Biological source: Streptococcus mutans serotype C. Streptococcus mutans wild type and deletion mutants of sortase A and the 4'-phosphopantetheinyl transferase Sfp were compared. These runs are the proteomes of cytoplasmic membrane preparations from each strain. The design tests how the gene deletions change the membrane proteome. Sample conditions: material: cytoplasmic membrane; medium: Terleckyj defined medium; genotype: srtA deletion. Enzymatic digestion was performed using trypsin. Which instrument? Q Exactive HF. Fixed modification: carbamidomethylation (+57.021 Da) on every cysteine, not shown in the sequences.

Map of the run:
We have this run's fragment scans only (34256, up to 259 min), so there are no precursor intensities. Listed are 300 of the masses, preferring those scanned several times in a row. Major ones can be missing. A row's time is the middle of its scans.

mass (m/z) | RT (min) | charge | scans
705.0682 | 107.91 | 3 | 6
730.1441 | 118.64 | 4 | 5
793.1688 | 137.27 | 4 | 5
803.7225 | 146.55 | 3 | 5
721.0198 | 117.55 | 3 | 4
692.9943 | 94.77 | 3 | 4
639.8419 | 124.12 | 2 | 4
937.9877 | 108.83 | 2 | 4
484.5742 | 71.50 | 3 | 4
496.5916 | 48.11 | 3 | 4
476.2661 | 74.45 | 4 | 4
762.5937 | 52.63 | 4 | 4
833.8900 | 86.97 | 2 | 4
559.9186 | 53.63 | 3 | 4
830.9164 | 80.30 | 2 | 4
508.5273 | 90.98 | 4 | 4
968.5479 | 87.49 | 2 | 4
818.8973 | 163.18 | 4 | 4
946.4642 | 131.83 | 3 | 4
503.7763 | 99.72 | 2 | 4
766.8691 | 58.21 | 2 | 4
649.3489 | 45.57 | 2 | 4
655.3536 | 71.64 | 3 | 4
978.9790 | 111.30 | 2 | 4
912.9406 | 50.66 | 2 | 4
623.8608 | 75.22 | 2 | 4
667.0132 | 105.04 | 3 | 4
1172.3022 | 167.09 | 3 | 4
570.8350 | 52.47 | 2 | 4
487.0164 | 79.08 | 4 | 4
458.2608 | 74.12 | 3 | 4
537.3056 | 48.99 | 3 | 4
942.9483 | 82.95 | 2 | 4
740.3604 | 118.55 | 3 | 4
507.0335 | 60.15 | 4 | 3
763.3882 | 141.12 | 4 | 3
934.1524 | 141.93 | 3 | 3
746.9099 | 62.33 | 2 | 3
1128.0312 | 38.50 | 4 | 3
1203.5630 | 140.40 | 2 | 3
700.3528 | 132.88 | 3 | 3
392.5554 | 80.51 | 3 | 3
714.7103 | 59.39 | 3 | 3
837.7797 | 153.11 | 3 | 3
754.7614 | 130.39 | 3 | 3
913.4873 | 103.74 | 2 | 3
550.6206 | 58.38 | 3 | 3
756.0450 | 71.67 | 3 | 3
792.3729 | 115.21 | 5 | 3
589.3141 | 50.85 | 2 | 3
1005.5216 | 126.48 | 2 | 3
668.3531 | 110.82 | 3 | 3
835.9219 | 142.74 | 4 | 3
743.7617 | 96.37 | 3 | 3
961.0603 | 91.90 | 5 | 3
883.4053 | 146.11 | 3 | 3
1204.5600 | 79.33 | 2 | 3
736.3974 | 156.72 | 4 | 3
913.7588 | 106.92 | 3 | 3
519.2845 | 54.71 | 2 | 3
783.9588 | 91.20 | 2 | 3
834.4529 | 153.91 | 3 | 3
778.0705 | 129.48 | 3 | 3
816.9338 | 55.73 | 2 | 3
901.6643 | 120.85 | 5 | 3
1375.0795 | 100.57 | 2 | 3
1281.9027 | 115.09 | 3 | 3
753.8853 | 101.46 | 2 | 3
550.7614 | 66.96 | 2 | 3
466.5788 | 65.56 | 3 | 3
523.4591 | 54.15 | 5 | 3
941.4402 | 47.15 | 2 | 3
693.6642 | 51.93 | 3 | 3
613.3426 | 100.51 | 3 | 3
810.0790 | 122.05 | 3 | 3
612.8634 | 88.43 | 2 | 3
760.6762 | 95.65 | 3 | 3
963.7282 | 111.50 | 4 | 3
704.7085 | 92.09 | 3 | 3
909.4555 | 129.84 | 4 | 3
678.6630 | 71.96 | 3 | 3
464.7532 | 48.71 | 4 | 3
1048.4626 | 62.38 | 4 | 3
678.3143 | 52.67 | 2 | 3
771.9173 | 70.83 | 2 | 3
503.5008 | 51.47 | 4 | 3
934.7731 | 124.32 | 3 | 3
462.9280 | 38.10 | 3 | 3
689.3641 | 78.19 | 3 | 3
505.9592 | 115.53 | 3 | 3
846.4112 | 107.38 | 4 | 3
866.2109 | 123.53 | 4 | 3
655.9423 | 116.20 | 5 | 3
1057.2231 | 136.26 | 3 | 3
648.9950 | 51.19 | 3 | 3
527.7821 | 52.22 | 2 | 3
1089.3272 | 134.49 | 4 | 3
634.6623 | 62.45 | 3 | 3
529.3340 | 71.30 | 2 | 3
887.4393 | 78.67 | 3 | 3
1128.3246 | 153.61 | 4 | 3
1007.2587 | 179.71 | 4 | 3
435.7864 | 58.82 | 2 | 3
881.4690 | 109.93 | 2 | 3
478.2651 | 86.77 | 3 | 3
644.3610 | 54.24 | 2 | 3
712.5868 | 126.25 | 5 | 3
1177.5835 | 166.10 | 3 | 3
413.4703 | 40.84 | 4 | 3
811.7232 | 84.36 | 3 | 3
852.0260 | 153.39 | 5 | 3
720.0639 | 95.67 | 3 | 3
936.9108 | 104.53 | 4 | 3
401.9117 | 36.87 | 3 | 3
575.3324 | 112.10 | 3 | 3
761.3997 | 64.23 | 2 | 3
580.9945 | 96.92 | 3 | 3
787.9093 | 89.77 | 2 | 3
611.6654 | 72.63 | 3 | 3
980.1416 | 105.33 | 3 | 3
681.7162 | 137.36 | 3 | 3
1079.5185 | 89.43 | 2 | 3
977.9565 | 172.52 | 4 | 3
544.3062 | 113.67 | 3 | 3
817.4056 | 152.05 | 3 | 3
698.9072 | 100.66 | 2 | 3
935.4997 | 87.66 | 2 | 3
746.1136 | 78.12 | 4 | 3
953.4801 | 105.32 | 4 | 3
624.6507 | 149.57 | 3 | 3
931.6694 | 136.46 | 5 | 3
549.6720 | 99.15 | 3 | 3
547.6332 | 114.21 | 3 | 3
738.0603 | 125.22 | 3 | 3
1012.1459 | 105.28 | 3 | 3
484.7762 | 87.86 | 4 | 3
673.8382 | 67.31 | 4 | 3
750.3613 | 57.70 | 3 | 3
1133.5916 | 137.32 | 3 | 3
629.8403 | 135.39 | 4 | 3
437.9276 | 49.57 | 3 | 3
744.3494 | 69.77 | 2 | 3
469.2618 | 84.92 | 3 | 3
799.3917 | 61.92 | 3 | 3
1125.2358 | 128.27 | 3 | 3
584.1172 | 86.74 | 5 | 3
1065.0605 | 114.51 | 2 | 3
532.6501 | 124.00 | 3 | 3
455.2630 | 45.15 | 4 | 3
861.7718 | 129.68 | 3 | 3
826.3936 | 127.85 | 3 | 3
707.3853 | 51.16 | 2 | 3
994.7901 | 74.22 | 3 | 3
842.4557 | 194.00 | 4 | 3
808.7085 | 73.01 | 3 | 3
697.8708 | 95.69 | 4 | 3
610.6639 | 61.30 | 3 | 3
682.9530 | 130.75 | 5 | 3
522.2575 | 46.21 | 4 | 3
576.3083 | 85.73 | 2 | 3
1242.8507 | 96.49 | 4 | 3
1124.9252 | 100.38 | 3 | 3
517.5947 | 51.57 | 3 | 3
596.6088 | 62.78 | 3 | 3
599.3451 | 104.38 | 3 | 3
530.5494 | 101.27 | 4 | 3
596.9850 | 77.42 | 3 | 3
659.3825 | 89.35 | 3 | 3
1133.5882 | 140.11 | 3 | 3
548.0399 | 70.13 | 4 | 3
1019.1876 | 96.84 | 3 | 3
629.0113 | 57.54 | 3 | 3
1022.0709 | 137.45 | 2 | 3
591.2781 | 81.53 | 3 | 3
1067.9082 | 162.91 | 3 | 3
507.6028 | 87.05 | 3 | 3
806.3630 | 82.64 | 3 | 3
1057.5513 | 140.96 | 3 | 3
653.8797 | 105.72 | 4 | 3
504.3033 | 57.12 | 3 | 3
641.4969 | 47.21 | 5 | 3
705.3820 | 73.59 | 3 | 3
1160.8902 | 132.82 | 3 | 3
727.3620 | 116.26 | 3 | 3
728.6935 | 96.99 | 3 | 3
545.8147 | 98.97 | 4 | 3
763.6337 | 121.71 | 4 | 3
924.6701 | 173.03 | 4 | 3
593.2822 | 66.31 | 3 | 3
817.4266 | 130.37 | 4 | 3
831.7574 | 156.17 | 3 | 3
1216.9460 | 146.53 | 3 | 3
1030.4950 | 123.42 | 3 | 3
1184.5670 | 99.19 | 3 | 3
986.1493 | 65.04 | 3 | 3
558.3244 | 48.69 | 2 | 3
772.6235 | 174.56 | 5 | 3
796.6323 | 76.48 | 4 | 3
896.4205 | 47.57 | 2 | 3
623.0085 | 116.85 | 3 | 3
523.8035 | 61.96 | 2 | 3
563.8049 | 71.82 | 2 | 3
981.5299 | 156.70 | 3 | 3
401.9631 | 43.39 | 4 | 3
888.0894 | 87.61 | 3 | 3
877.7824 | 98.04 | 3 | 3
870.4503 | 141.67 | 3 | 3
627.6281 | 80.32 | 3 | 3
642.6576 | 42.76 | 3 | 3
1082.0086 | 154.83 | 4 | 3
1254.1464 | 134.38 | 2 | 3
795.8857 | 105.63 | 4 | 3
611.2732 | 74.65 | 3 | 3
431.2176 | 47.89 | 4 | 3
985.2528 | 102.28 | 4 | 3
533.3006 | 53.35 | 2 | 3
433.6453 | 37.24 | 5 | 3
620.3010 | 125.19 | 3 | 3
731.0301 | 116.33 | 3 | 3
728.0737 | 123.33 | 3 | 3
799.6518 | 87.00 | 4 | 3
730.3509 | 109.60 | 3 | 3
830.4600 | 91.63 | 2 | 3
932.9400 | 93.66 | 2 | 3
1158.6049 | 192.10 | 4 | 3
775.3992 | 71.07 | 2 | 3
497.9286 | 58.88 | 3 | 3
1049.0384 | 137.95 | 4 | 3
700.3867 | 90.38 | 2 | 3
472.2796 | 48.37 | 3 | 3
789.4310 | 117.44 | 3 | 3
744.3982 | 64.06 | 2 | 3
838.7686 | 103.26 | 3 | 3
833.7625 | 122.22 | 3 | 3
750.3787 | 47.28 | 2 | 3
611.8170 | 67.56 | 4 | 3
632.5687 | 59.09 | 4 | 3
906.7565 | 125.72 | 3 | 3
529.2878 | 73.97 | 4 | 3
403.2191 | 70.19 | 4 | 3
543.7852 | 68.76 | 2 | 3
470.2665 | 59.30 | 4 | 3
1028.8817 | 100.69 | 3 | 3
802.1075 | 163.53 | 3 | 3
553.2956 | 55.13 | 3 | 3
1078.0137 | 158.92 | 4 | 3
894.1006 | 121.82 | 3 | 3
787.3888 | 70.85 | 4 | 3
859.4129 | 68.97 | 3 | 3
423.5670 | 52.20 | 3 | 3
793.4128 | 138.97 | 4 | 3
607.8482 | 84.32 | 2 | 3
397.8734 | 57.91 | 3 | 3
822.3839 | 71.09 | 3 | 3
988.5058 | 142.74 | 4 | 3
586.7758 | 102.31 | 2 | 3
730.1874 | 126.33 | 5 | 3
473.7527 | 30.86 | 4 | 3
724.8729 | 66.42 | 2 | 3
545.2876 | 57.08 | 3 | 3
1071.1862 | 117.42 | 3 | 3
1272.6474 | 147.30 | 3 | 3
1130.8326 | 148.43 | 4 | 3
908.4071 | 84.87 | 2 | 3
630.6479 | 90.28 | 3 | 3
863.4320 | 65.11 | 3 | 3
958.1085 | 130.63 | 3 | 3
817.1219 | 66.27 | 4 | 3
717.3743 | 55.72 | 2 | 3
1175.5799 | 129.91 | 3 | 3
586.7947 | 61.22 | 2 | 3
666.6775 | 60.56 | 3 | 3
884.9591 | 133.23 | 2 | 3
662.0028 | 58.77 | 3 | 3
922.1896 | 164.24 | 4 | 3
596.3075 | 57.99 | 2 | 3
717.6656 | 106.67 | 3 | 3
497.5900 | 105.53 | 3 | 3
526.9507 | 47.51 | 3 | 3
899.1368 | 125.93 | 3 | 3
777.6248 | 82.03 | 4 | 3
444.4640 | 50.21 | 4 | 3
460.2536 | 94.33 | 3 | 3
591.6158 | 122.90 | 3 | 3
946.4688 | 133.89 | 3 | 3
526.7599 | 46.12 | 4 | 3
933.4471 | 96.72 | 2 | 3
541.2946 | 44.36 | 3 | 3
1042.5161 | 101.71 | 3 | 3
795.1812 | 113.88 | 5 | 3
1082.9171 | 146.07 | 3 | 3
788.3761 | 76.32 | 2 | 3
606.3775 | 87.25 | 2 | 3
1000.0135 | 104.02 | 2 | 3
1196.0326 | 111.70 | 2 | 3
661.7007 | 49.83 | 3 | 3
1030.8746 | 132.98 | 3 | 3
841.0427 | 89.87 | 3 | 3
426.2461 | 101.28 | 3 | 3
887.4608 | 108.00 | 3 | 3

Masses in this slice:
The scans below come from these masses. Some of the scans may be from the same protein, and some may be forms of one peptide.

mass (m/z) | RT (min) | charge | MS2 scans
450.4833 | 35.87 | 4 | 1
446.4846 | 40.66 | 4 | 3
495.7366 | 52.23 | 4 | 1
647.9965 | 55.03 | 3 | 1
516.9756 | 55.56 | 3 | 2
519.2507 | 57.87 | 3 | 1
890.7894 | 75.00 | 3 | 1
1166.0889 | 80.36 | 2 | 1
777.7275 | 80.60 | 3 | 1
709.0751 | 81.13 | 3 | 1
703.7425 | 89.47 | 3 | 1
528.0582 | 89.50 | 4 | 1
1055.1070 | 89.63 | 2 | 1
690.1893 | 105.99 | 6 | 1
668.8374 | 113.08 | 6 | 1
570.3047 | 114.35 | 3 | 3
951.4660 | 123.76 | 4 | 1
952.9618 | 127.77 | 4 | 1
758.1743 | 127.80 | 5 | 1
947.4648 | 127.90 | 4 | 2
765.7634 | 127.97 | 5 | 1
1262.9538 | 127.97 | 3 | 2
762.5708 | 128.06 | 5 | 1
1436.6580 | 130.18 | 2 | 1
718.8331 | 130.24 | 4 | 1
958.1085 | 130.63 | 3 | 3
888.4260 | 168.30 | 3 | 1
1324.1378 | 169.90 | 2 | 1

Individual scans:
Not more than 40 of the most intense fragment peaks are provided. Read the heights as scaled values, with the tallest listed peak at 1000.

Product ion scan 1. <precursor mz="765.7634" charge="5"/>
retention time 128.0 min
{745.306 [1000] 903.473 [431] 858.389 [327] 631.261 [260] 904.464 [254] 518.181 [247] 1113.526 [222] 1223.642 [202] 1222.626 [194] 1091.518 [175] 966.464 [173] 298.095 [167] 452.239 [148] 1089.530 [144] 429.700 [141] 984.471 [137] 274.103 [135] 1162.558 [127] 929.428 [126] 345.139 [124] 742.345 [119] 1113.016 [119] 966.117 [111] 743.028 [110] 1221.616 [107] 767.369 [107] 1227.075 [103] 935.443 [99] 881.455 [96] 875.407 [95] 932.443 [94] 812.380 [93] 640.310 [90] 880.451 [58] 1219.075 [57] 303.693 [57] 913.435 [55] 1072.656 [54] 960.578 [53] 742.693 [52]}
Proposed peptide: HCYGINLATGDAVEVGEAVGTIAAQSIGEPGTQLTMR with a calcium ion in place of two protons (+37.947 Da); the site is not settled, probability 0.40
Protein: DNA-directed RNA polymerase subunit beta' (rpoC, Q8DS47), if the peptide is right
Peak identities: int. TGD (274.10), b2 (298.10), int. ATGD (345.14), b7++ (429.70), y8++ (452.24), b4 (518.18), b5 (631.26), b14-H2O++ (742.35), b6 (745.31), b7 (858.39), y8 (903.47), b8 (929.43), y19++ (984.47), y22++ (1113.02), y22++ isotope (1113.53), y23++ (1162.56), y24++ (1227.08)

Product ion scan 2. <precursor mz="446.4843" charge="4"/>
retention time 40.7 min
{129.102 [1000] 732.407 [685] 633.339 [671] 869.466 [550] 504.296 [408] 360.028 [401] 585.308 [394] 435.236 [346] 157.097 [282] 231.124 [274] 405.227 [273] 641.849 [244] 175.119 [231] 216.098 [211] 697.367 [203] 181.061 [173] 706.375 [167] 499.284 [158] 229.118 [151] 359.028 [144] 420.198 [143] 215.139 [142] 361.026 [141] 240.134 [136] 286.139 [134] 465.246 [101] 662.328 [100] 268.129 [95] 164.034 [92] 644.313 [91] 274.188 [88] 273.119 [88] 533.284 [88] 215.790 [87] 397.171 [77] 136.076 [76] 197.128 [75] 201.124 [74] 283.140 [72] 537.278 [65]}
Proposed peptide: SQGVEIGDKHVEVMVR, probability 0.99
Protein: DNA-directed RNA polymerase subunit beta' (rpoC, Q8DS47)
Peak identities: int. GV-CO (129.10), int. GV (157.10), y1 (175.12), int. VE-CO (201.12), b2 (216.10), int. VE (229.12), int. GVE-H2O (268.13), b3 (273.12), y2 (274.19), int. GVE (286.14), y3 (405.23), y7++ (435.24), int. HVEV (465.25), y8++ (499.28), y4 (504.30), y10++ (585.31), y5 (633.34), y11++ (641.85), y12-H2O++ (697.37), y12++ (706.38), y6 (732.41), y7 (869.47)

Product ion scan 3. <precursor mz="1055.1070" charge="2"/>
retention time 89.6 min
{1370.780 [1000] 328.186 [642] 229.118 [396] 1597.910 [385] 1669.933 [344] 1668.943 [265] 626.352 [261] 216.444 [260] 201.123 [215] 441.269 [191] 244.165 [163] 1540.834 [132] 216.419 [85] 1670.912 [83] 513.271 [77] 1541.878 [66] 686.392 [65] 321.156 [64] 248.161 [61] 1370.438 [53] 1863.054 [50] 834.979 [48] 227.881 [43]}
Proposed peptide: DIVIAGGIPATSRPVLMGITK, probability 0.90
Protein: DNA-directed RNA polymerase subunit beta' (rpoC, Q8DS47)
Peak identities: a2 (201.12), b2 (229.12), y2 (248.16), b3 (328.19), b4 (441.27), b7 (626.35), y17++ (834.98), y13 (1370.78), y16 (1597.91), y17 (1668.94), y17 isotope (1669.93)

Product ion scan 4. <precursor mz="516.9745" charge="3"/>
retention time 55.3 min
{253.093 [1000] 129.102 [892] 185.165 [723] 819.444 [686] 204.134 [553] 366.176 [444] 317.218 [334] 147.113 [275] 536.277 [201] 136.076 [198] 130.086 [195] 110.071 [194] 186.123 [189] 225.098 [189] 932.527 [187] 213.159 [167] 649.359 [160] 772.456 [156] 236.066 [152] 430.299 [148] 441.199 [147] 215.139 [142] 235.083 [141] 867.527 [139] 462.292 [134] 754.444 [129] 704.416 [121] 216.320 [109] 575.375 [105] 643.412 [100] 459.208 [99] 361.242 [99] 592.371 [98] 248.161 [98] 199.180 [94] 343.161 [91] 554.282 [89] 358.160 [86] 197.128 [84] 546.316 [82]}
Proposed peptide: DHLLGLKENVIIGK, probability 0.99
Protein: DNA-directed RNA polymerase subunit beta' (rpoC, Q8DS47)
Peak identities: imm H (110.07), y1-H2O (129.10), y1-NH3 (130.09), y1 (147.11), int. VI-CO (185.17), y2-H2O (186.12), y2 (204.13), int. VI (213.16), a2 (225.10), b2-H2O (235.08), b2 (253.09), y3 (317.22), int. ENV (343.16), b3 (366.18), y4 (430.30), b5 (536.28), y11++ (592.37), y6 (643.41), b6 (649.36), y7-H2O (754.44), y7 (772.46)

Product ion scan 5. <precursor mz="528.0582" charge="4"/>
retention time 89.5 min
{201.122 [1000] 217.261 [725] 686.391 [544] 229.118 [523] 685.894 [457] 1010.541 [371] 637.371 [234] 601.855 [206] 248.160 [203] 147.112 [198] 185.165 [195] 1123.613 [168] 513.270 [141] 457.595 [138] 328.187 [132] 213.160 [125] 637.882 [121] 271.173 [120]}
The same neutral mass as scan 3, at another charge and at about the same time. Recurring here: that scan's b2, b3 and y2.
Proposed peptide: DIVIAGGIPATSRPVLMGITK, probability 0.90
Protein: DNA-directed RNA polymerase subunit beta' (rpoC, Q8DS47)
Peak identities: y1 (147.11), int. IV-CO (185.17), a2 (201.12), int. IV (213.16), b2 (229.12), y2 (248.16), b3 (328.19), y13+++ (457.60), y11++ (601.86), y12++ (637.37), y13++ (685.89), y13++ isotope (686.39)

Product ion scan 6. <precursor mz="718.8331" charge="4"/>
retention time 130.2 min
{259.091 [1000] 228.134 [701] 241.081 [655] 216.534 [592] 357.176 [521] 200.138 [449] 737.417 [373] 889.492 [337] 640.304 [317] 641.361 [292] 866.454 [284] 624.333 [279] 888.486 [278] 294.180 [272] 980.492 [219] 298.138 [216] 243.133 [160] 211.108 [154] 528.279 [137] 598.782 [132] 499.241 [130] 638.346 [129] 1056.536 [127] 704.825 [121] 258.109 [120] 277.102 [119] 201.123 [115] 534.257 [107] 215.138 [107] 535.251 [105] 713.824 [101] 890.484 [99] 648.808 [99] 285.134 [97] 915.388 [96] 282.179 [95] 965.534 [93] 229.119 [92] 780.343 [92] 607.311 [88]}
Proposed peptide: NLEPLAVNEIEVIEDSEEQEDTVEE, probability 0.90
Protein: DNA-directed RNA polymerase subunit beta' (rpoC, Q8DS47)
Peak identities: a2 (200.14), b2-NH3 (211.11), b2 (228.13), y2-H2O (259.09), y2 (277.10), int. PLA (282.18), b3 (357.18), int. PLAVNE (624.33), b6 (638.35), b7 (737.42), b9 (980.49)

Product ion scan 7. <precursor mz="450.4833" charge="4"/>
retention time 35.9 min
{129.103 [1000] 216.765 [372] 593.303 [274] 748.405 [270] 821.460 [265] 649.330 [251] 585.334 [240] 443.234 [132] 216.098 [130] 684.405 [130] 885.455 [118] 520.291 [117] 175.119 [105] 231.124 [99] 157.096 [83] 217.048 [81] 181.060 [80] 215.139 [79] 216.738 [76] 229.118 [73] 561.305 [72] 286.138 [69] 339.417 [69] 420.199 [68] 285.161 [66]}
Compared with scan 2, the neutral mass is about 16.00 Da heavier. The peaks in common include that scan's b2 and y1. Shifted by that mass, divided by the ion's charge: that scan's y4 to 520.29, y5 to 649.33, y6 to 748.41, y7 to 885.46, y7++ to 443.23.
Proposed peptide: SQGVEIGDKHVEVM[Oxidation]VR, probability 0.90
Protein: DNA-directed RNA polymerase subunit beta' (rpoC, Q8DS47)
Peak identities: y1 (175.12), b2 (216.10), int. GVE (286.14), y7++ (443.23), y4 (520.29), y10-CH4SO++ (561.31), y5-CH4SO (585.33), y10++ (593.30), y5 (649.33), y6-CH4SO (684.41), y6 (748.41), y7-CH4SO (821.46), y7 (885.46)

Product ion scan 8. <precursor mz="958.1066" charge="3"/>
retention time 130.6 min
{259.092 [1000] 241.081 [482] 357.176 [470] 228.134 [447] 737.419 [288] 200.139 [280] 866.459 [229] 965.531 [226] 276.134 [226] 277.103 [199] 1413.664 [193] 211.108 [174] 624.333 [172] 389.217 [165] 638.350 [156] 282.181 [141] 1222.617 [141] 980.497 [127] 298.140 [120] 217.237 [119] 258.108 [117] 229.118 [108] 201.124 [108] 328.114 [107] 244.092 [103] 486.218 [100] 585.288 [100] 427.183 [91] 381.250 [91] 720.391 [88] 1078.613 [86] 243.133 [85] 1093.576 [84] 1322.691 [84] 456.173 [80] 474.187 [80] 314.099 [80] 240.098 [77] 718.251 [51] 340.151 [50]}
Same neutral mass as scan 6, in a different charge state and at about the same time. Shared peaks include that scan's b2, b3, b6, b7, b9 and y2.
Proposed peptide: NLEPLAVNEIEVIEDSEEQEDTVEE, probability 0.90
Protein: DNA-directed RNA polymerase subunit beta' (rpoC, Q8DS47)
Peak identities: a2 (200.14), int. TV (201.12), b2-NH3 (211.11), b2 (228.13), int. EV (229.12), int. EQ-H2O (240.10), int. LE (243.13), int. NE (244.09), int. EQ (258.11), y2-H2O (259.09), y2 (277.10), int. PLA (282.18), b3-NH3 (340.15), b3 (357.18), int. PLAV (381.25), int. NEIE (486.22), int. PLAVNE (624.33), b6 (638.35), b7-NH3 (720.39), b7 (737.42), b9 (980.50), b10 (1093.58), b11 (1222.62)

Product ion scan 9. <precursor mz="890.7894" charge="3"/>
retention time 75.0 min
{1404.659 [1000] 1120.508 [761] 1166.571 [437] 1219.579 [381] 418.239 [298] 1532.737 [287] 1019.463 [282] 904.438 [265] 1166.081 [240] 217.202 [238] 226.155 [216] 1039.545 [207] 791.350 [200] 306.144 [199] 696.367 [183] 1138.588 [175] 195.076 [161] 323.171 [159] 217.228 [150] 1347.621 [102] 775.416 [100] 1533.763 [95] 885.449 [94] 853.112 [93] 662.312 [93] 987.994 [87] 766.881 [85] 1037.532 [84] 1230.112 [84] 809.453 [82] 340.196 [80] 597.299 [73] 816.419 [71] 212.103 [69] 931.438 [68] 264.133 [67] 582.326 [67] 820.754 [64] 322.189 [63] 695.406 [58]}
Proposed peptide: NPKGEAVITEVKGQVTDIEEDAATR, probability 0.99
Protein: DNA-directed RNA polymerase subunit beta' (rpoC, Q8DS47)
Peak identities: b2-NH3 (195.08), b2 (212.10), int. PK (226.16), b3-H2O (322.19), b3-NH3 (323.17), b3 (340.20), y4 (418.24), int. PKGEAV (582.33), b6 (597.30), y6 (662.31), b7 (696.37), y14++ (766.88), y7 (791.35), b8 (809.45), y15++ (816.42), y8 (904.44), y18++ (987.99), y9 (1019.46), y19++ (1037.53), b10 (1039.55), y10 (1120.51), b11 (1138.59), y22++ (1166.08), y11 (1219.58), y23++ (1230.11), y12 (1347.62), y13 (1404.66), y14 (1532.74)

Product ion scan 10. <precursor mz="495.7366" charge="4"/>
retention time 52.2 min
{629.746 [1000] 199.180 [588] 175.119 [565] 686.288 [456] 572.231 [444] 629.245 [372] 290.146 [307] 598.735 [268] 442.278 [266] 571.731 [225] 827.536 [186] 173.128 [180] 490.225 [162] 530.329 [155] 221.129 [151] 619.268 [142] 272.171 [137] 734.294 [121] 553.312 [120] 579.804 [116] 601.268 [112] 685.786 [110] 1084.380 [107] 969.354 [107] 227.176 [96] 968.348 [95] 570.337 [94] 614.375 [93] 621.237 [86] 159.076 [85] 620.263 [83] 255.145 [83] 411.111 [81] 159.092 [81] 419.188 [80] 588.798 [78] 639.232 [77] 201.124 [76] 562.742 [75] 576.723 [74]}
Proposed peptide: TFHTGGVASNADITQGLPR with a calcium ion in place of two protons (+37.947 Da); the site is not settled, probability 0.40
Protein: DNA-directed RNA polymerase subunit beta' (rpoC, Q8DS47), if the peptide is right
Peak identities: y1 (175.12), a2 (221.13), y2-NH3 (255.15), y2 (272.17), y4 (442.28), y5-NH3 (553.31), y5 (570.34), b12++ (598.74), b6 (601.27)

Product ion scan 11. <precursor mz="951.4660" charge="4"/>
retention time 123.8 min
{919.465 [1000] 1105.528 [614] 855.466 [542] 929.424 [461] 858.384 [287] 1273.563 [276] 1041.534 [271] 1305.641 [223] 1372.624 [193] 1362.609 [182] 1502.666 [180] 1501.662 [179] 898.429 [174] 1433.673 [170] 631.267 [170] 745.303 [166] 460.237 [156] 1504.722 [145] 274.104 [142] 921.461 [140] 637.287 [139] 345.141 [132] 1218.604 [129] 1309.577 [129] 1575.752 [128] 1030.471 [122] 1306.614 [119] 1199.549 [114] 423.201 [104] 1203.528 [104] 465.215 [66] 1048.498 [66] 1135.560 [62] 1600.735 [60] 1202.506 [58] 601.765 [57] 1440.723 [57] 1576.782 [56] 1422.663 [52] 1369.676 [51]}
Proposed peptide: HCYGINLATGDAVEVGEAVGTIAAQSIGEPGTQLTM[Oxidation]R, probability 0.99
Protein: DNA-directed RNA polymerase subunit beta' (rpoC, Q8DS47)
Peak identities: int. TGD (274.10), int. ATGD (345.14), y3 (423.20), y8++ (460.24), b8++ (465.22), b11++ (601.77), b5 (631.27), b12++ (637.29), b6 (745.30), y8-CH4SO (855.47), b7 (858.38), y8 (919.47), b8 (929.42), b9 (1030.47), y10-CH4SO (1041.53), y9 (1048.50), y10 (1105.53), b11 (1202.51), y11 (1218.60), b12 (1273.56), y12 (1305.64), b28-NH3++ (1369.68), b13 (1372.62), b29-H2O++ (1433.67), b14 (1501.66), b14 isotope (1502.67), y14 (1504.72), y15 (1575.75), b15 (1600.74)

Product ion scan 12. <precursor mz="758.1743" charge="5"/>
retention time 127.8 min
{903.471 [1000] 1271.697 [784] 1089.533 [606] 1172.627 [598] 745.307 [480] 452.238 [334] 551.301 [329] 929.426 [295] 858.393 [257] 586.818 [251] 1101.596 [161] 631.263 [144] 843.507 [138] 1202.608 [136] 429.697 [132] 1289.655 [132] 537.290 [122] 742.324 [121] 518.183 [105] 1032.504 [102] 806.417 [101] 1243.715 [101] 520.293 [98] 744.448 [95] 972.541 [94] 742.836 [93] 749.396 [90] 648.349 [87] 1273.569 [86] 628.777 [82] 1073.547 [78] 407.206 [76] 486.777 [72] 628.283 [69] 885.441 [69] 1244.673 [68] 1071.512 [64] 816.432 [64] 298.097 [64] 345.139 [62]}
Compared with scan 11, this peptide measures about 16.00 Da lighter. The peaks in common include that scan's b5, b6, b7, b8 and b12. Moved by the same mass, divided by the ion's charge: that scan's y3 to 407.21, y8 to 903.47, y8++ to 452.24, y9 to 1032.50, y10 to 1089.53.
Proposed peptide: HCYGINLATGDAVEVGEAVGTIAAQSIGEPGTQLTMR, probability 0.90
Protein: DNA-directed RNA polymerase subunit beta' (rpoC, Q8DS47)
Peak identities: b2 (298.10), int. ATGD (345.14), y3 (407.21), b7++ (429.70), y8++ (452.24), b4 (518.18), y4 (520.29), b12-H2O++ (628.28), b12-NH3++ (628.78), b5 (631.26), y5 (648.35), b14-H2O++ (742.32), b14-NH3++ (742.84), b6 (745.31), y6 (749.40), y7 (806.42), b7 (858.39), y8 (903.47), b8 (929.43), y9 (1032.50), y10-H2O (1071.51), y10 (1089.53), y11 (1202.61), b12 (1273.57), y12 (1289.66)
Probable co-eluting peptide: FRLVEVVEEAVII (2+, m/z 758.44): b7 (843.51), b9 (1101.60), b10 (1172.63), b11 (1271.70)

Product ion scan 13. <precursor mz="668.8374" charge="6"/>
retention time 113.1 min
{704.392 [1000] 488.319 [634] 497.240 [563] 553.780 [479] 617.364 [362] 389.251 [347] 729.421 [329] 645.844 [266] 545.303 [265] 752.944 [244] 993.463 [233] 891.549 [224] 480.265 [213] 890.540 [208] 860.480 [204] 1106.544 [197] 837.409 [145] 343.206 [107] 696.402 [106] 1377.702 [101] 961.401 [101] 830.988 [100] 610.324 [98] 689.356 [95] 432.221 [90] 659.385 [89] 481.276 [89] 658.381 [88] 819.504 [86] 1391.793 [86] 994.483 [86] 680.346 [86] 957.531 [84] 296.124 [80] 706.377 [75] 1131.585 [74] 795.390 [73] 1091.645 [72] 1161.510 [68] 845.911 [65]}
Proposed peptide: SVRHPETGEIIASPDTLITEDMAHYIAEAGVSEVTIR, probability 0.90
Protein: DNA-directed RNA polymerase subunit beta' (rpoC, Q8DS47)
Peak identities: b3 (343.21), y3 (389.25), b4 (480.27), y4 (488.32), b9++ (497.24), b10++ (553.78), b11++ (610.32), y5 (617.36), b12++ (645.84), b13-H2O++ (680.35), b13++ (689.36), y6 (704.39), b6 (706.38), b15++ (795.39), b16-NH3++ (837.41), b16++ (845.91), y8 (860.48), b9 (993.46), b10 (1106.54), y11 (1131.59), b13 (1377.70)
Probable co-eluting peptide: VLADFAEATQDIAIIEQR (3+, m/z 668.35): y3 (432.22), y4 (545.30), y5 (658.38), y6 (729.42), y8 (957.53)

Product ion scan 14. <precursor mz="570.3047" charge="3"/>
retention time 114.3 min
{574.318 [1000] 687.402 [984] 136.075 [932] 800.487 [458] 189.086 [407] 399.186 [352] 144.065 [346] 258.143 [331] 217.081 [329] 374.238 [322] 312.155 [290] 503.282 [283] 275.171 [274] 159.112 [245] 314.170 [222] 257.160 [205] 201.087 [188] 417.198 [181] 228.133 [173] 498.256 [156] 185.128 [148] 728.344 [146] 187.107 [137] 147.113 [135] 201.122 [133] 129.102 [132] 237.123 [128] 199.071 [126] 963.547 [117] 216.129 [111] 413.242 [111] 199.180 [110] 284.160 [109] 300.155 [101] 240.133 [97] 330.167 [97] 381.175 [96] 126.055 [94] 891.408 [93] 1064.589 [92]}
Proposed peptide: DTLSVETYLLAEVQK, probability 0.99
Protein: DNA-directed RNA polymerase subunit beta' (rpoC, Q8DS47)
Peak identities: y1-H2O (129.10), imm Y (136.08), y1 (147.11), int. SV-CO (159.11), int. LA (185.13), int. SV (187.11), a2 (189.09), b2-H2O (199.07), int. AE (201.09), int. LS (201.12), b2 (217.08), int. VQ (228.13), y2-H2O (257.16), y2-NH3 (258.14), y2 (275.17), int. AEV (300.16), b3-H2O (312.16), int. LAE (314.17), b3 (330.17), y3 (374.24), b4-H2O (399.19), b4 (417.20), b5-H2O (498.26), y4 (503.28), y5 (574.32), y6 (687.40), b7-H2O (728.34), y7 (800.49), b8-H2O (891.41), y8 (963.55), y9 (1064.59)

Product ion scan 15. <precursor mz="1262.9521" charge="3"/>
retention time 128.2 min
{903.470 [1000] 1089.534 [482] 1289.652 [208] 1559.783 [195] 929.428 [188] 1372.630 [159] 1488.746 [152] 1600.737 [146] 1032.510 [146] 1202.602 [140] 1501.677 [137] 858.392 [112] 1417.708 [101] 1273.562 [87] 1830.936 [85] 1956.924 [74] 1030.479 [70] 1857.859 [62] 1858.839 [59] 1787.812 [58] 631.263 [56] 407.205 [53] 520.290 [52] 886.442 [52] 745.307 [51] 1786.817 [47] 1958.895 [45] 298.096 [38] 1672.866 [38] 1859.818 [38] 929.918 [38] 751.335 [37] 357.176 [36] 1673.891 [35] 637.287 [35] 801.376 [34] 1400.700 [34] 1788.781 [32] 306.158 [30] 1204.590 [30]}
Same neutral mass as scan 12, at another charge and at about the same time. Shared peaks include scan 12's b8, b12, y3, y4, y8, y9, y10 and y12.
Proposed peptide: HCYGINLATGDAVEVGEAVGTIAAQSIGEPGTQLTMR, probability 0.99
Protein: DNA-directed RNA polymerase subunit beta' (rpoC, Q8DS47)
Peak identities: b2 (298.10), y2 (306.16), int. VGEA (357.18), y3 (407.21), y4 (520.29), b5 (631.26), b12++ (637.29), b6 (745.31), b14++ (751.34), b7 (858.39), y8-NH3 (886.44), y8 (903.47), b8 (929.43), b9 (1030.48), y9 (1032.51), y10 (1089.53), b12 (1273.56), y12 (1289.65), b13 (1372.63), y13 (1417.71), y14 (1488.75), b14 (1501.68), y15 (1559.78), b15 (1600.74), y16 (1672.87), b17 (1786.82), b17 isotope (1787.81), y18 (1830.94), b19 (1956.92)

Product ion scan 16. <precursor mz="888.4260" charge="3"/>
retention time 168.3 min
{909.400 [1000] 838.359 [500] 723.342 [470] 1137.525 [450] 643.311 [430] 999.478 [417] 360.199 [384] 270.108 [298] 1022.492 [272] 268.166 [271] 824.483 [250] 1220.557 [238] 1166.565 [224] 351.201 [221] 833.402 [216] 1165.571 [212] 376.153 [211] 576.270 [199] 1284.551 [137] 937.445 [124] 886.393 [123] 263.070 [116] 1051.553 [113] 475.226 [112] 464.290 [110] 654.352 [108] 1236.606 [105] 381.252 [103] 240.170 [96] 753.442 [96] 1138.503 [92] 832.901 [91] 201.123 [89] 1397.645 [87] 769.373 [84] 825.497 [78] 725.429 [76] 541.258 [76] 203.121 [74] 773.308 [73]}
Proposed peptide: VMDPGDTGLLPGILM[Oxidation]DIADFTDANR, probability 0.99
Protein: DNA-directed RNA polymerase subunit beta' (rpoC, Q8DS47)
Peak identities: a2 (203.12), int. M[Oxidation]D (263.07), int. LPG (268.17), int. DPG (270.11), y3 (360.20), int. LM[Oxidation]D (376.15), int. GLLP (381.25), y4 (475.23), int. PGDTGL (541.26), y5 (576.27), int. PGILM[Oxidation]D (643.31), y6 (723.34), b8 (773.31), y15++ (832.90), y7 (838.36), b9 (886.39), y8 (909.40), b10 (999.48), y9 (1022.49), y10 (1137.53), y11-CH4SO (1220.56), y11 (1284.55), y12 (1397.65)

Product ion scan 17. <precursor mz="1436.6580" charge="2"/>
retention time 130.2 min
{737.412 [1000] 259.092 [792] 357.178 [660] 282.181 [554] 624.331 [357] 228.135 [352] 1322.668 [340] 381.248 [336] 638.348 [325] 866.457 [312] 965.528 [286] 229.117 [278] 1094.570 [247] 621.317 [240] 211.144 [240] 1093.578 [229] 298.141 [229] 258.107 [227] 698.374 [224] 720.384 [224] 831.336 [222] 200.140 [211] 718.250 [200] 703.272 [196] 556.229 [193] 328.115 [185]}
The same neutral mass as scan 6, in a different charge state and at about the same time. Recurring here: that scan's b2, b3, b6 and b7.
Proposed peptide: NLEPLAVNEIEVIEDSEEQEDTVEE, probability 0.60
Protein: DNA-directed RNA polymerase subunit beta' (rpoC, Q8DS47), if the peptide is right
Peak identities: a2 (200.14), int. PL (211.14), b2 (228.14), int. EV (229.12), int. EQ (258.11), y2-H2O (259.09), int. PLA (282.18), b3 (357.18), int. PLAV (381.25), b6-NH3 (621.32), int. PLAVNE (624.33), b6 (638.35), y6-H2O (703.27), b7-NH3 (720.38), b7 (737.41), y7-H2O (831.34), b10 (1093.58)

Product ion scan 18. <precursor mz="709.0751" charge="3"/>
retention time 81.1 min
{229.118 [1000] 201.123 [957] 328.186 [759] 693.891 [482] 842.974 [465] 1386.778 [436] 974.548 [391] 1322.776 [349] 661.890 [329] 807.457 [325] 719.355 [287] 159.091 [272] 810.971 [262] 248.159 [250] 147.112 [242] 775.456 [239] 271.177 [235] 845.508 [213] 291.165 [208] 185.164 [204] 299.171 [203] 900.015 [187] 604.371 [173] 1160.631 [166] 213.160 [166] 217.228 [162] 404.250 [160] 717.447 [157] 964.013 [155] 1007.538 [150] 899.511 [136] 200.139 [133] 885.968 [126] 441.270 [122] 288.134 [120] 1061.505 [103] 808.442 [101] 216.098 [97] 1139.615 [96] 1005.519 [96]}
Against scan 5, the neutral mass is about 16.00 Da heavier. Recurring here: scan 5's b2, b3, y1 and y2. Moved by the same mass, divided by the ion's charge: scan 5's y13++ to 693.89.
Proposed peptide: DIVIAGGIPATSRPVLM[Oxidation]GITK, probability 0.90
Protein: DNA-directed RNA polymerase subunit beta' (rpoC, Q8DS47)
Peak identities: y1 (147.11), int. IV-CO (185.16), a2 (201.12), int. IV (213.16), b2 (229.12), y2 (248.16), int. IAGG (299.17), b3 (328.19), b4 (441.27), y13-CH4SO++ (661.89), y13++ (693.89), y16-CH4SO++ (775.46), y16++ (807.46), y17-CH4SO++ (810.97), y17++ (842.97), y18++ (899.51), y18++ isotope (900.02), y13-CH4SO (1322.78), y13 (1386.78)

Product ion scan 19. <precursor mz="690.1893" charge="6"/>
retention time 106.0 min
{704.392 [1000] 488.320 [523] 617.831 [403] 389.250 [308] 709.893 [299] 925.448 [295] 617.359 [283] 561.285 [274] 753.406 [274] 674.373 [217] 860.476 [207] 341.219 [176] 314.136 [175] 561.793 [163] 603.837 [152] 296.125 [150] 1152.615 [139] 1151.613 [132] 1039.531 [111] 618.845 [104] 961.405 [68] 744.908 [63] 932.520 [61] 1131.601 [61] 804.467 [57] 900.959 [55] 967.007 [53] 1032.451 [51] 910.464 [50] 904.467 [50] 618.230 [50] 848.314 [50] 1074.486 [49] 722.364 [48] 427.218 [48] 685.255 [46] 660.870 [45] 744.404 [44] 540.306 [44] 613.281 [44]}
Relative to scan 13, the neutral mass is about 128.11 Da heavier. The peaks in common include scan 13's y3, y4, y5, y6, y8 and y11. Moved by the same mass, divided by the ion's charge: that scan's b9++ to 561.29 (b10++ here), b10++ to 617.83 (b11++ here), b11++ to 674.37 (b12++ here), b12++ to 709.89 (b13++ here), b13++ to 753.41 (b14++ here).
Proposed peptide: KSVRHPETGEIIASPDTLITEDMAHYIAEAGVSEVTIR, probability 0.90
Protein: DNA-directed RNA polymerase subunit beta' (rpoC, Q8DS47)
Peak identities: int. PDT-H2O (296.13), int. PDT (314.14), y3 (389.25), int. PDTL (427.22), y4 (488.32), int. PDTLI (540.31), b10++ (561.29), y5 (617.36), b11++ (617.83), b12++ (674.37), y6 (704.39), b13++ (709.89), b14-H2O++ (744.40), b14-H2O++ isotope (744.91), b14++ (753.41), y8 (860.48), b17-H2O++ (900.96), b25+++ (910.46), y11 (1131.60)

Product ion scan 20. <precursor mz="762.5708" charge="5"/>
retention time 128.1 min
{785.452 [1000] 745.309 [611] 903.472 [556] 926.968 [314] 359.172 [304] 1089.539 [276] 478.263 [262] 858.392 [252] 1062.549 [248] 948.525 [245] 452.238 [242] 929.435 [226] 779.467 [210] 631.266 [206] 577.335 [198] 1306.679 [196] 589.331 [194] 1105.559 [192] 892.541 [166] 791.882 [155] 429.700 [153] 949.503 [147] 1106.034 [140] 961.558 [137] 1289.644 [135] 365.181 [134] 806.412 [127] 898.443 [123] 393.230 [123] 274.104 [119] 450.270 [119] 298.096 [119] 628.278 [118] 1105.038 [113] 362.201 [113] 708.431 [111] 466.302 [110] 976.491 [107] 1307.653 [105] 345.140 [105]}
Proposed peptide: no reliable match

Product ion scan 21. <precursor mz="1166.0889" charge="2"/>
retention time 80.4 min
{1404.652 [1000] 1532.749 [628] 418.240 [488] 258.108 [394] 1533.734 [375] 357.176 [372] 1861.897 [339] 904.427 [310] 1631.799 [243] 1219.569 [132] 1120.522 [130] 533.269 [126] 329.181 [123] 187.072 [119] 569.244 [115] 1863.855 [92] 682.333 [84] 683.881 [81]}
Compared with scan 9, this peptide measures about 339.18 Da lighter. Shared peaks include scan 9's y4, y8, y10, y11, y13 and y14. Moved by the same mass: scan 9's b6 to 258.11 (b3 here), b7 to 357.18 (b4 here).
Proposed peptide: GEAVITEVKGQVTDIEEDAATR, probability 0.99
Protein: DNA-directed RNA polymerase subunit beta' (rpoC, Q8DS47)
Peak identities: b2 (187.07), b3 (258.11), a4 (329.18), b4 (357.18), y4 (418.24), y5 (533.27), b7-H2O (682.33), y8 (904.43), y10 (1120.52), y11 (1219.57), y13 (1404.65), y14 (1532.75), y15 (1631.80), y17 (1861.90)

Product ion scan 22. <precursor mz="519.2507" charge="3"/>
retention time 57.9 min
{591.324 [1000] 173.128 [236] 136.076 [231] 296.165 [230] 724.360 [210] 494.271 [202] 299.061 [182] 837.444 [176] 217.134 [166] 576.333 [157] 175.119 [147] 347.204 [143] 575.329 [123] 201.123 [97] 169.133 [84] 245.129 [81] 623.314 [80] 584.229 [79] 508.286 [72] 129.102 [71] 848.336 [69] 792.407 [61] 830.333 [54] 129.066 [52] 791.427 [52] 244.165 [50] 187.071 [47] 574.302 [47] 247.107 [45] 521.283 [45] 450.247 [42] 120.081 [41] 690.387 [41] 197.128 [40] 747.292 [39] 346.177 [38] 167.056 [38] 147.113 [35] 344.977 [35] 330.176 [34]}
Proposed peptide: GATGEGEYTVPFTAR, probability 0.99
Protein: DNA-directed RNA polymerase subunit beta' (rpoC, Q8DS47)
Peak identities: imm F (120.08), b2 (129.07), imm Y (136.08), int. VP-CO (169.13), y1 (175.12), int. GE (187.07), int. VP (197.13), int. PF-CO (217.13), int. PF (245.13), y5++ (296.17), y3-NH3 (330.18), int. PFT (346.18), y3 (347.20), y4 (494.27), y5-NH3 (574.30), b7-H2O (584.23), y5 (591.32), y6 (690.39), b8-H2O (747.29), b9-H2O (848.34)
Probable co-eluting peptide: SIITDVYAR (2+, m/z 519.29): b2 (201.12), y4 (508.29), y5 (623.31), y6 (724.36), b7 (792.41), y7 (837.44)

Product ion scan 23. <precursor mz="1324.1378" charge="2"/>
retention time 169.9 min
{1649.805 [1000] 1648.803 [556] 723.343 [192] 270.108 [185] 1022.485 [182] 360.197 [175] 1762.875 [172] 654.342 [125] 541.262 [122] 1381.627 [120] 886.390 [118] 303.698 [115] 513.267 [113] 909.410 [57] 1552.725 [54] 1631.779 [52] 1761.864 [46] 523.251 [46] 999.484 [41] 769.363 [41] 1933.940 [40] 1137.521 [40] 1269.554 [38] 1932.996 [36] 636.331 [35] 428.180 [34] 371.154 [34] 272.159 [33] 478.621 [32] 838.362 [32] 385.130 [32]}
Compared with scan 16, this peptide measures about 16.00 Da lighter. The peaks in common include that scan's b9, b10, y3, y6, y7, y8, y9 and y10. Moved by the same mass: that scan's y12 to 1381.63.
Proposed peptide: VMDPGDTGLLPGILMDIADFTDANR, probability 0.90
Protein: DNA-directed RNA polymerase subunit beta' (rpoC, Q8DS47)
Peak identities: int. DPG (270.11), int. TGL (272.16), y3 (360.20), int. PGDT (371.15), int. PGDTGL (541.26), y6 (723.34), y7 (838.36), b9 (886.39), y8 (909.41), b10 (999.48), y9 (1022.49), y10 (1137.52), y12 (1381.63), y15-NH3 (1631.78), y15 (1648.80), y15 isotope (1649.81), y16 (1761.86)

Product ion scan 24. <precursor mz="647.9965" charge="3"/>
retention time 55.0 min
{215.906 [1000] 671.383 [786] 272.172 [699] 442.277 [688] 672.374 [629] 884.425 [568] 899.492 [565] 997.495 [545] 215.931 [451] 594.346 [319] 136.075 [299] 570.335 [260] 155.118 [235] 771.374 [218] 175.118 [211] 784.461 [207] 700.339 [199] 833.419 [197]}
Proposed peptide: TFHTGGVASNADITQGLPR, probability 0.99
Protein: DNA-directed RNA polymerase subunit beta' (rpoC, Q8DS47)
Peak identities: y1 (175.12), y2 (272.17), y4 (442.28), y5 (570.34), y6 (671.38), b7 (700.34), b8 (771.37), y7 (784.46), b18++ (884.43), y8 (899.49)

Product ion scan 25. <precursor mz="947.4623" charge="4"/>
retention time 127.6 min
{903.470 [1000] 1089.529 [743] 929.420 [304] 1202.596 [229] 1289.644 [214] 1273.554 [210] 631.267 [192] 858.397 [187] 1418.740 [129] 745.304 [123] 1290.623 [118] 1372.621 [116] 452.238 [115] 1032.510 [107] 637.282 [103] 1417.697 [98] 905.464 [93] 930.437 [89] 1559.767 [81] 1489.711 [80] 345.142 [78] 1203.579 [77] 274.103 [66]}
The same neutral mass as scan 15, in a different charge state. Recurring here: that scan's b12++, b13, y8, y9, y10, y12, y13 and y15.
Proposed peptide: HCYGINLATGDAVEVGEAVGTIAAQSIGEPGTQLTMR, probability 0.90
Protein: DNA-directed RNA polymerase subunit beta' (rpoC, Q8DS47)
Peak identities: int. TGD (274.10), y8++ (452.24), b5 (631.27), b12++ (637.28), b6 (745.30), b7 (858.40), y8 (903.47), b8 (929.42), y9 (1032.51), y10 (1089.53), y11 (1202.60), b12 (1273.55), y12 (1289.64), b13 (1372.62), y13 (1417.70), y15 (1559.77)

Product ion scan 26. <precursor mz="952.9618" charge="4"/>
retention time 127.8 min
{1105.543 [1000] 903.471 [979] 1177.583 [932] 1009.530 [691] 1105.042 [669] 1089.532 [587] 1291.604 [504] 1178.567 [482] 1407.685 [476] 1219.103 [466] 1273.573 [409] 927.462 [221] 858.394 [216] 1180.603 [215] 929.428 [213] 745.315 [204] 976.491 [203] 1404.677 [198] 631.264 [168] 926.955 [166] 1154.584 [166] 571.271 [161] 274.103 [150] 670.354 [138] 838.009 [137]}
Proposed peptide: HCYGINLATGDAVEVGEAVGTIAAQSIGEPGTQLTMR + a sodium ion in place of a proton (+21.982 Da) (site open), probability 0.40
Protein: DNA-directed RNA polymerase subunit beta' (rpoC, Q8DS47), if the peptide is right
Peak identities: int. TGD (274.10), b5 (631.26), b6 (745.32), b7 (858.39), y8 (903.47), y18++ (926.96), y18++ isotope (927.46), b8 (929.43), y19++ (976.49), y22++ (1105.04), b22-H2O++ (1105.54), y23++ (1154.58), y24++ (1219.10), b12 (1273.57)

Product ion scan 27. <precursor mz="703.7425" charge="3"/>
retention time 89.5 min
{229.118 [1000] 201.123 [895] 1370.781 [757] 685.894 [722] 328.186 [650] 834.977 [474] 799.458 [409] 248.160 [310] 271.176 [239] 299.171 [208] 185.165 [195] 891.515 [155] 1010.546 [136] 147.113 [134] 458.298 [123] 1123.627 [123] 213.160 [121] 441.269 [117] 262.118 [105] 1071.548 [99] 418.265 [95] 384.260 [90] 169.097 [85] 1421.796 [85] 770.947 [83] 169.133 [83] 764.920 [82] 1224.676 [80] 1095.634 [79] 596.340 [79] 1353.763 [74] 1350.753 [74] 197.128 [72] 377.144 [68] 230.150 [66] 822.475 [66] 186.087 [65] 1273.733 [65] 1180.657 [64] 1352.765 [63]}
The same neutral mass as scan 5, at another charge and at about the same time. Shared peaks include scan 5's b2, b3, y1, y2 and y13++.
Proposed peptide: DIVIAGGIPATSRPVLMGITK, probability 0.99
Protein: DNA-directed RNA polymerase subunit beta' (rpoC, Q8DS47)
Peak identities: y1 (147.11), int. PA (169.10), int. PV-CO (169.13), int. IV-CO (185.17), int. AGG (186.09), int. PV (197.13), a2 (201.12), int. IV (213.16), b2 (229.12), y2-H2O (230.15), y2 (248.16), int. IAGG (299.17), b3 (328.19), y4 (418.27), b4 (441.27), y13++ (685.89), y15++ (770.95), y16++ (799.46), y17++ (834.98), y18++ (891.52), y12 (1273.73), y13-H2O (1352.77), y13-NH3 (1353.76), y13 (1370.78)

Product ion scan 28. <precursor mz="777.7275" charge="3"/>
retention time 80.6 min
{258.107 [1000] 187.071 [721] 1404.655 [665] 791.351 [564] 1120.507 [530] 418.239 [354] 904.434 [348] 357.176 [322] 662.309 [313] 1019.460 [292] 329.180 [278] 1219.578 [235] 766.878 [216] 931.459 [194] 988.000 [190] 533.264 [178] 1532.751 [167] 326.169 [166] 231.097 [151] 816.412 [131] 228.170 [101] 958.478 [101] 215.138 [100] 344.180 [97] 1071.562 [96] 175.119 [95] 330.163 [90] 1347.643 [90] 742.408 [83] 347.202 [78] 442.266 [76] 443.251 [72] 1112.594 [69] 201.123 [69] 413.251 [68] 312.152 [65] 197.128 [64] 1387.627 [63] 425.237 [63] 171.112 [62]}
The same neutral mass as scan 21, in a different charge state and at about the same time. The peaks in common include that scan's b4, y4, y5, y8, y10, y11, y13 and y14.
Proposed peptide: GEAVITEVKGQVTDIEEDAATR, probability 0.99
Protein: DNA-directed RNA polymerase subunit beta' (rpoC, Q8DS47)
Peak identities: int. AV (171.11), y1 (175.12), b2 (187.07), int. IT-H2O (197.13), int. VT (201.12), int. IT (215.14), int. VK (228.17), int. TE (231.10), b3 (258.11), int. TEV-H2O (312.15), int. ITE-H2O (326.17), a4 (329.18), int. TEV (330.16), int. ITE (344.18), y3 (347.20), b4 (357.18), int. VKGQ (413.25), y4 (418.24), int. VITE (443.25), y5 (533.26), y6 (662.31), y14++ (766.88), y7 (791.35), y15++ (816.41), y8 (904.43), y17++ (931.46), y18++ (988.00), y9 (1019.46), b11 (1112.59), y10 (1120.51), y11 (1219.58), y12 (1347.64), y13-NH3 (1387.63), y13 (1404.66), y14 (1532.75)

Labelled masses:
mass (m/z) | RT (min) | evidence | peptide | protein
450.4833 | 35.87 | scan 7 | SQGVEIGDKHVEVM[Oxidation]VR | rpoC
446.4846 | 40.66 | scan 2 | SQGVEIGDKHVEVMVR | rpoC
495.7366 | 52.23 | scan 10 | TFHTGGVASNADITQGLPR plus a calcium ion in place of two protons (+37.947 Da), site not determined (only a guess) | rpoC, if the peptide is right
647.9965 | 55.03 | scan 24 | TFHTGGVASNADITQGLPR | rpoC
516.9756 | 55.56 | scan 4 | DHLLGLKENVIIGK | rpoC
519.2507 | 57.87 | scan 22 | GATGEGEYTVPFTAR | rpoC
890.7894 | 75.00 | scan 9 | NPKGEAVITEVKGQVTDIEEDAATR | rpoC
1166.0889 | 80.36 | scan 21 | GEAVITEVKGQVTDIEEDAATR | rpoC
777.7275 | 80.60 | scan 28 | GEAVITEVKGQVTDIEEDAATR | rpoC
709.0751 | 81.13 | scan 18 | DIVIAGGIPATSRPVLM[Oxidation]GITK | rpoC
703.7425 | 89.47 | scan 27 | DIVIAGGIPATSRPVLMGITK | rpoC
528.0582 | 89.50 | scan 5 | DIVIAGGIPATSRPVLMGITK | rpoC
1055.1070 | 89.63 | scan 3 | DIVIAGGIPATSRPVLMGITK | rpoC
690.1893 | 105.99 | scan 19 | KSVRHPETGEIIASPDTLITEDMAHYIAEAGVSEVTIR | rpoC
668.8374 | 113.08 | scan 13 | SVRHPETGEIIASPDTLITEDMAHYIAEAGVSEVTIR | rpoC
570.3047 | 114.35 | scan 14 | DTLSVETYLLAEVQK | rpoC
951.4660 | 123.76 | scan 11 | HCYGINLATGDAVEVGEAVGTIAAQSIGEPGTQLTM[Oxidation]R | rpoC
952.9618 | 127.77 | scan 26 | HCYGINLATGDAVEVGEAVGTIAAQSIGEPGTQLTMR with a sodium ion in place of a proton (+21.982 Da); the site is not settled (only a guess) | rpoC, if the peptide is right
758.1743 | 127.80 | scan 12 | HCYGINLATGDAVEVGEAVGTIAAQSIGEPGTQLTMR | rpoC
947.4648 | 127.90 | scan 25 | HCYGINLATGDAVEVGEAVGTIAAQSIGEPGTQLTMR | rpoC
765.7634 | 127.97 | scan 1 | HCYGINLATGDAVEVGEAVGTIAAQSIGEPGTQLTMR + a calcium ion in place of two protons (+37.947 Da) (site open) (only a guess) | rpoC, if the peptide is right
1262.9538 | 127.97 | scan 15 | HCYGINLATGDAVEVGEAVGTIAAQSIGEPGTQLTMR | rpoC
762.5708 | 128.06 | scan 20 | unknown | -
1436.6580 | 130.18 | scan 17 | NLEPLAVNEIEVIEDSEEQEDTVEE (uncertain) | rpoC, if the peptide is right
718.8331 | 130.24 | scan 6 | NLEPLAVNEIEVIEDSEEQEDTVEE | rpoC
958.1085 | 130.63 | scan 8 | NLEPLAVNEIEVIEDSEEQEDTVEE | rpoC
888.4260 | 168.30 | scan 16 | VMDPGDTGLLPGILM[Oxidation]DIADFTDANR | rpoC
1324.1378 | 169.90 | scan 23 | VMDPGDTGLLPGILMDIADFTDANR | rpoC

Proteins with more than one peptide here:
- Scans 2, 3, 4, 5, 6, 7, 8, 9, 11, 12, 13, 14, 15, 16, 18, 19, 21, 22, 23, 24, 25, 27 and 28: 13 peptides of DNA-directed RNA polymerase subunit beta' (rpoC, Q8DS47). These scans cover residues 851-888, 902-957, 966-990, 998-1012, 1042-1056, 1060-1075, 1083-1128, 1159-1172 and 1185-1209 of its 1209 residues. Scans 1, 10, 17 and 26 may belong here too.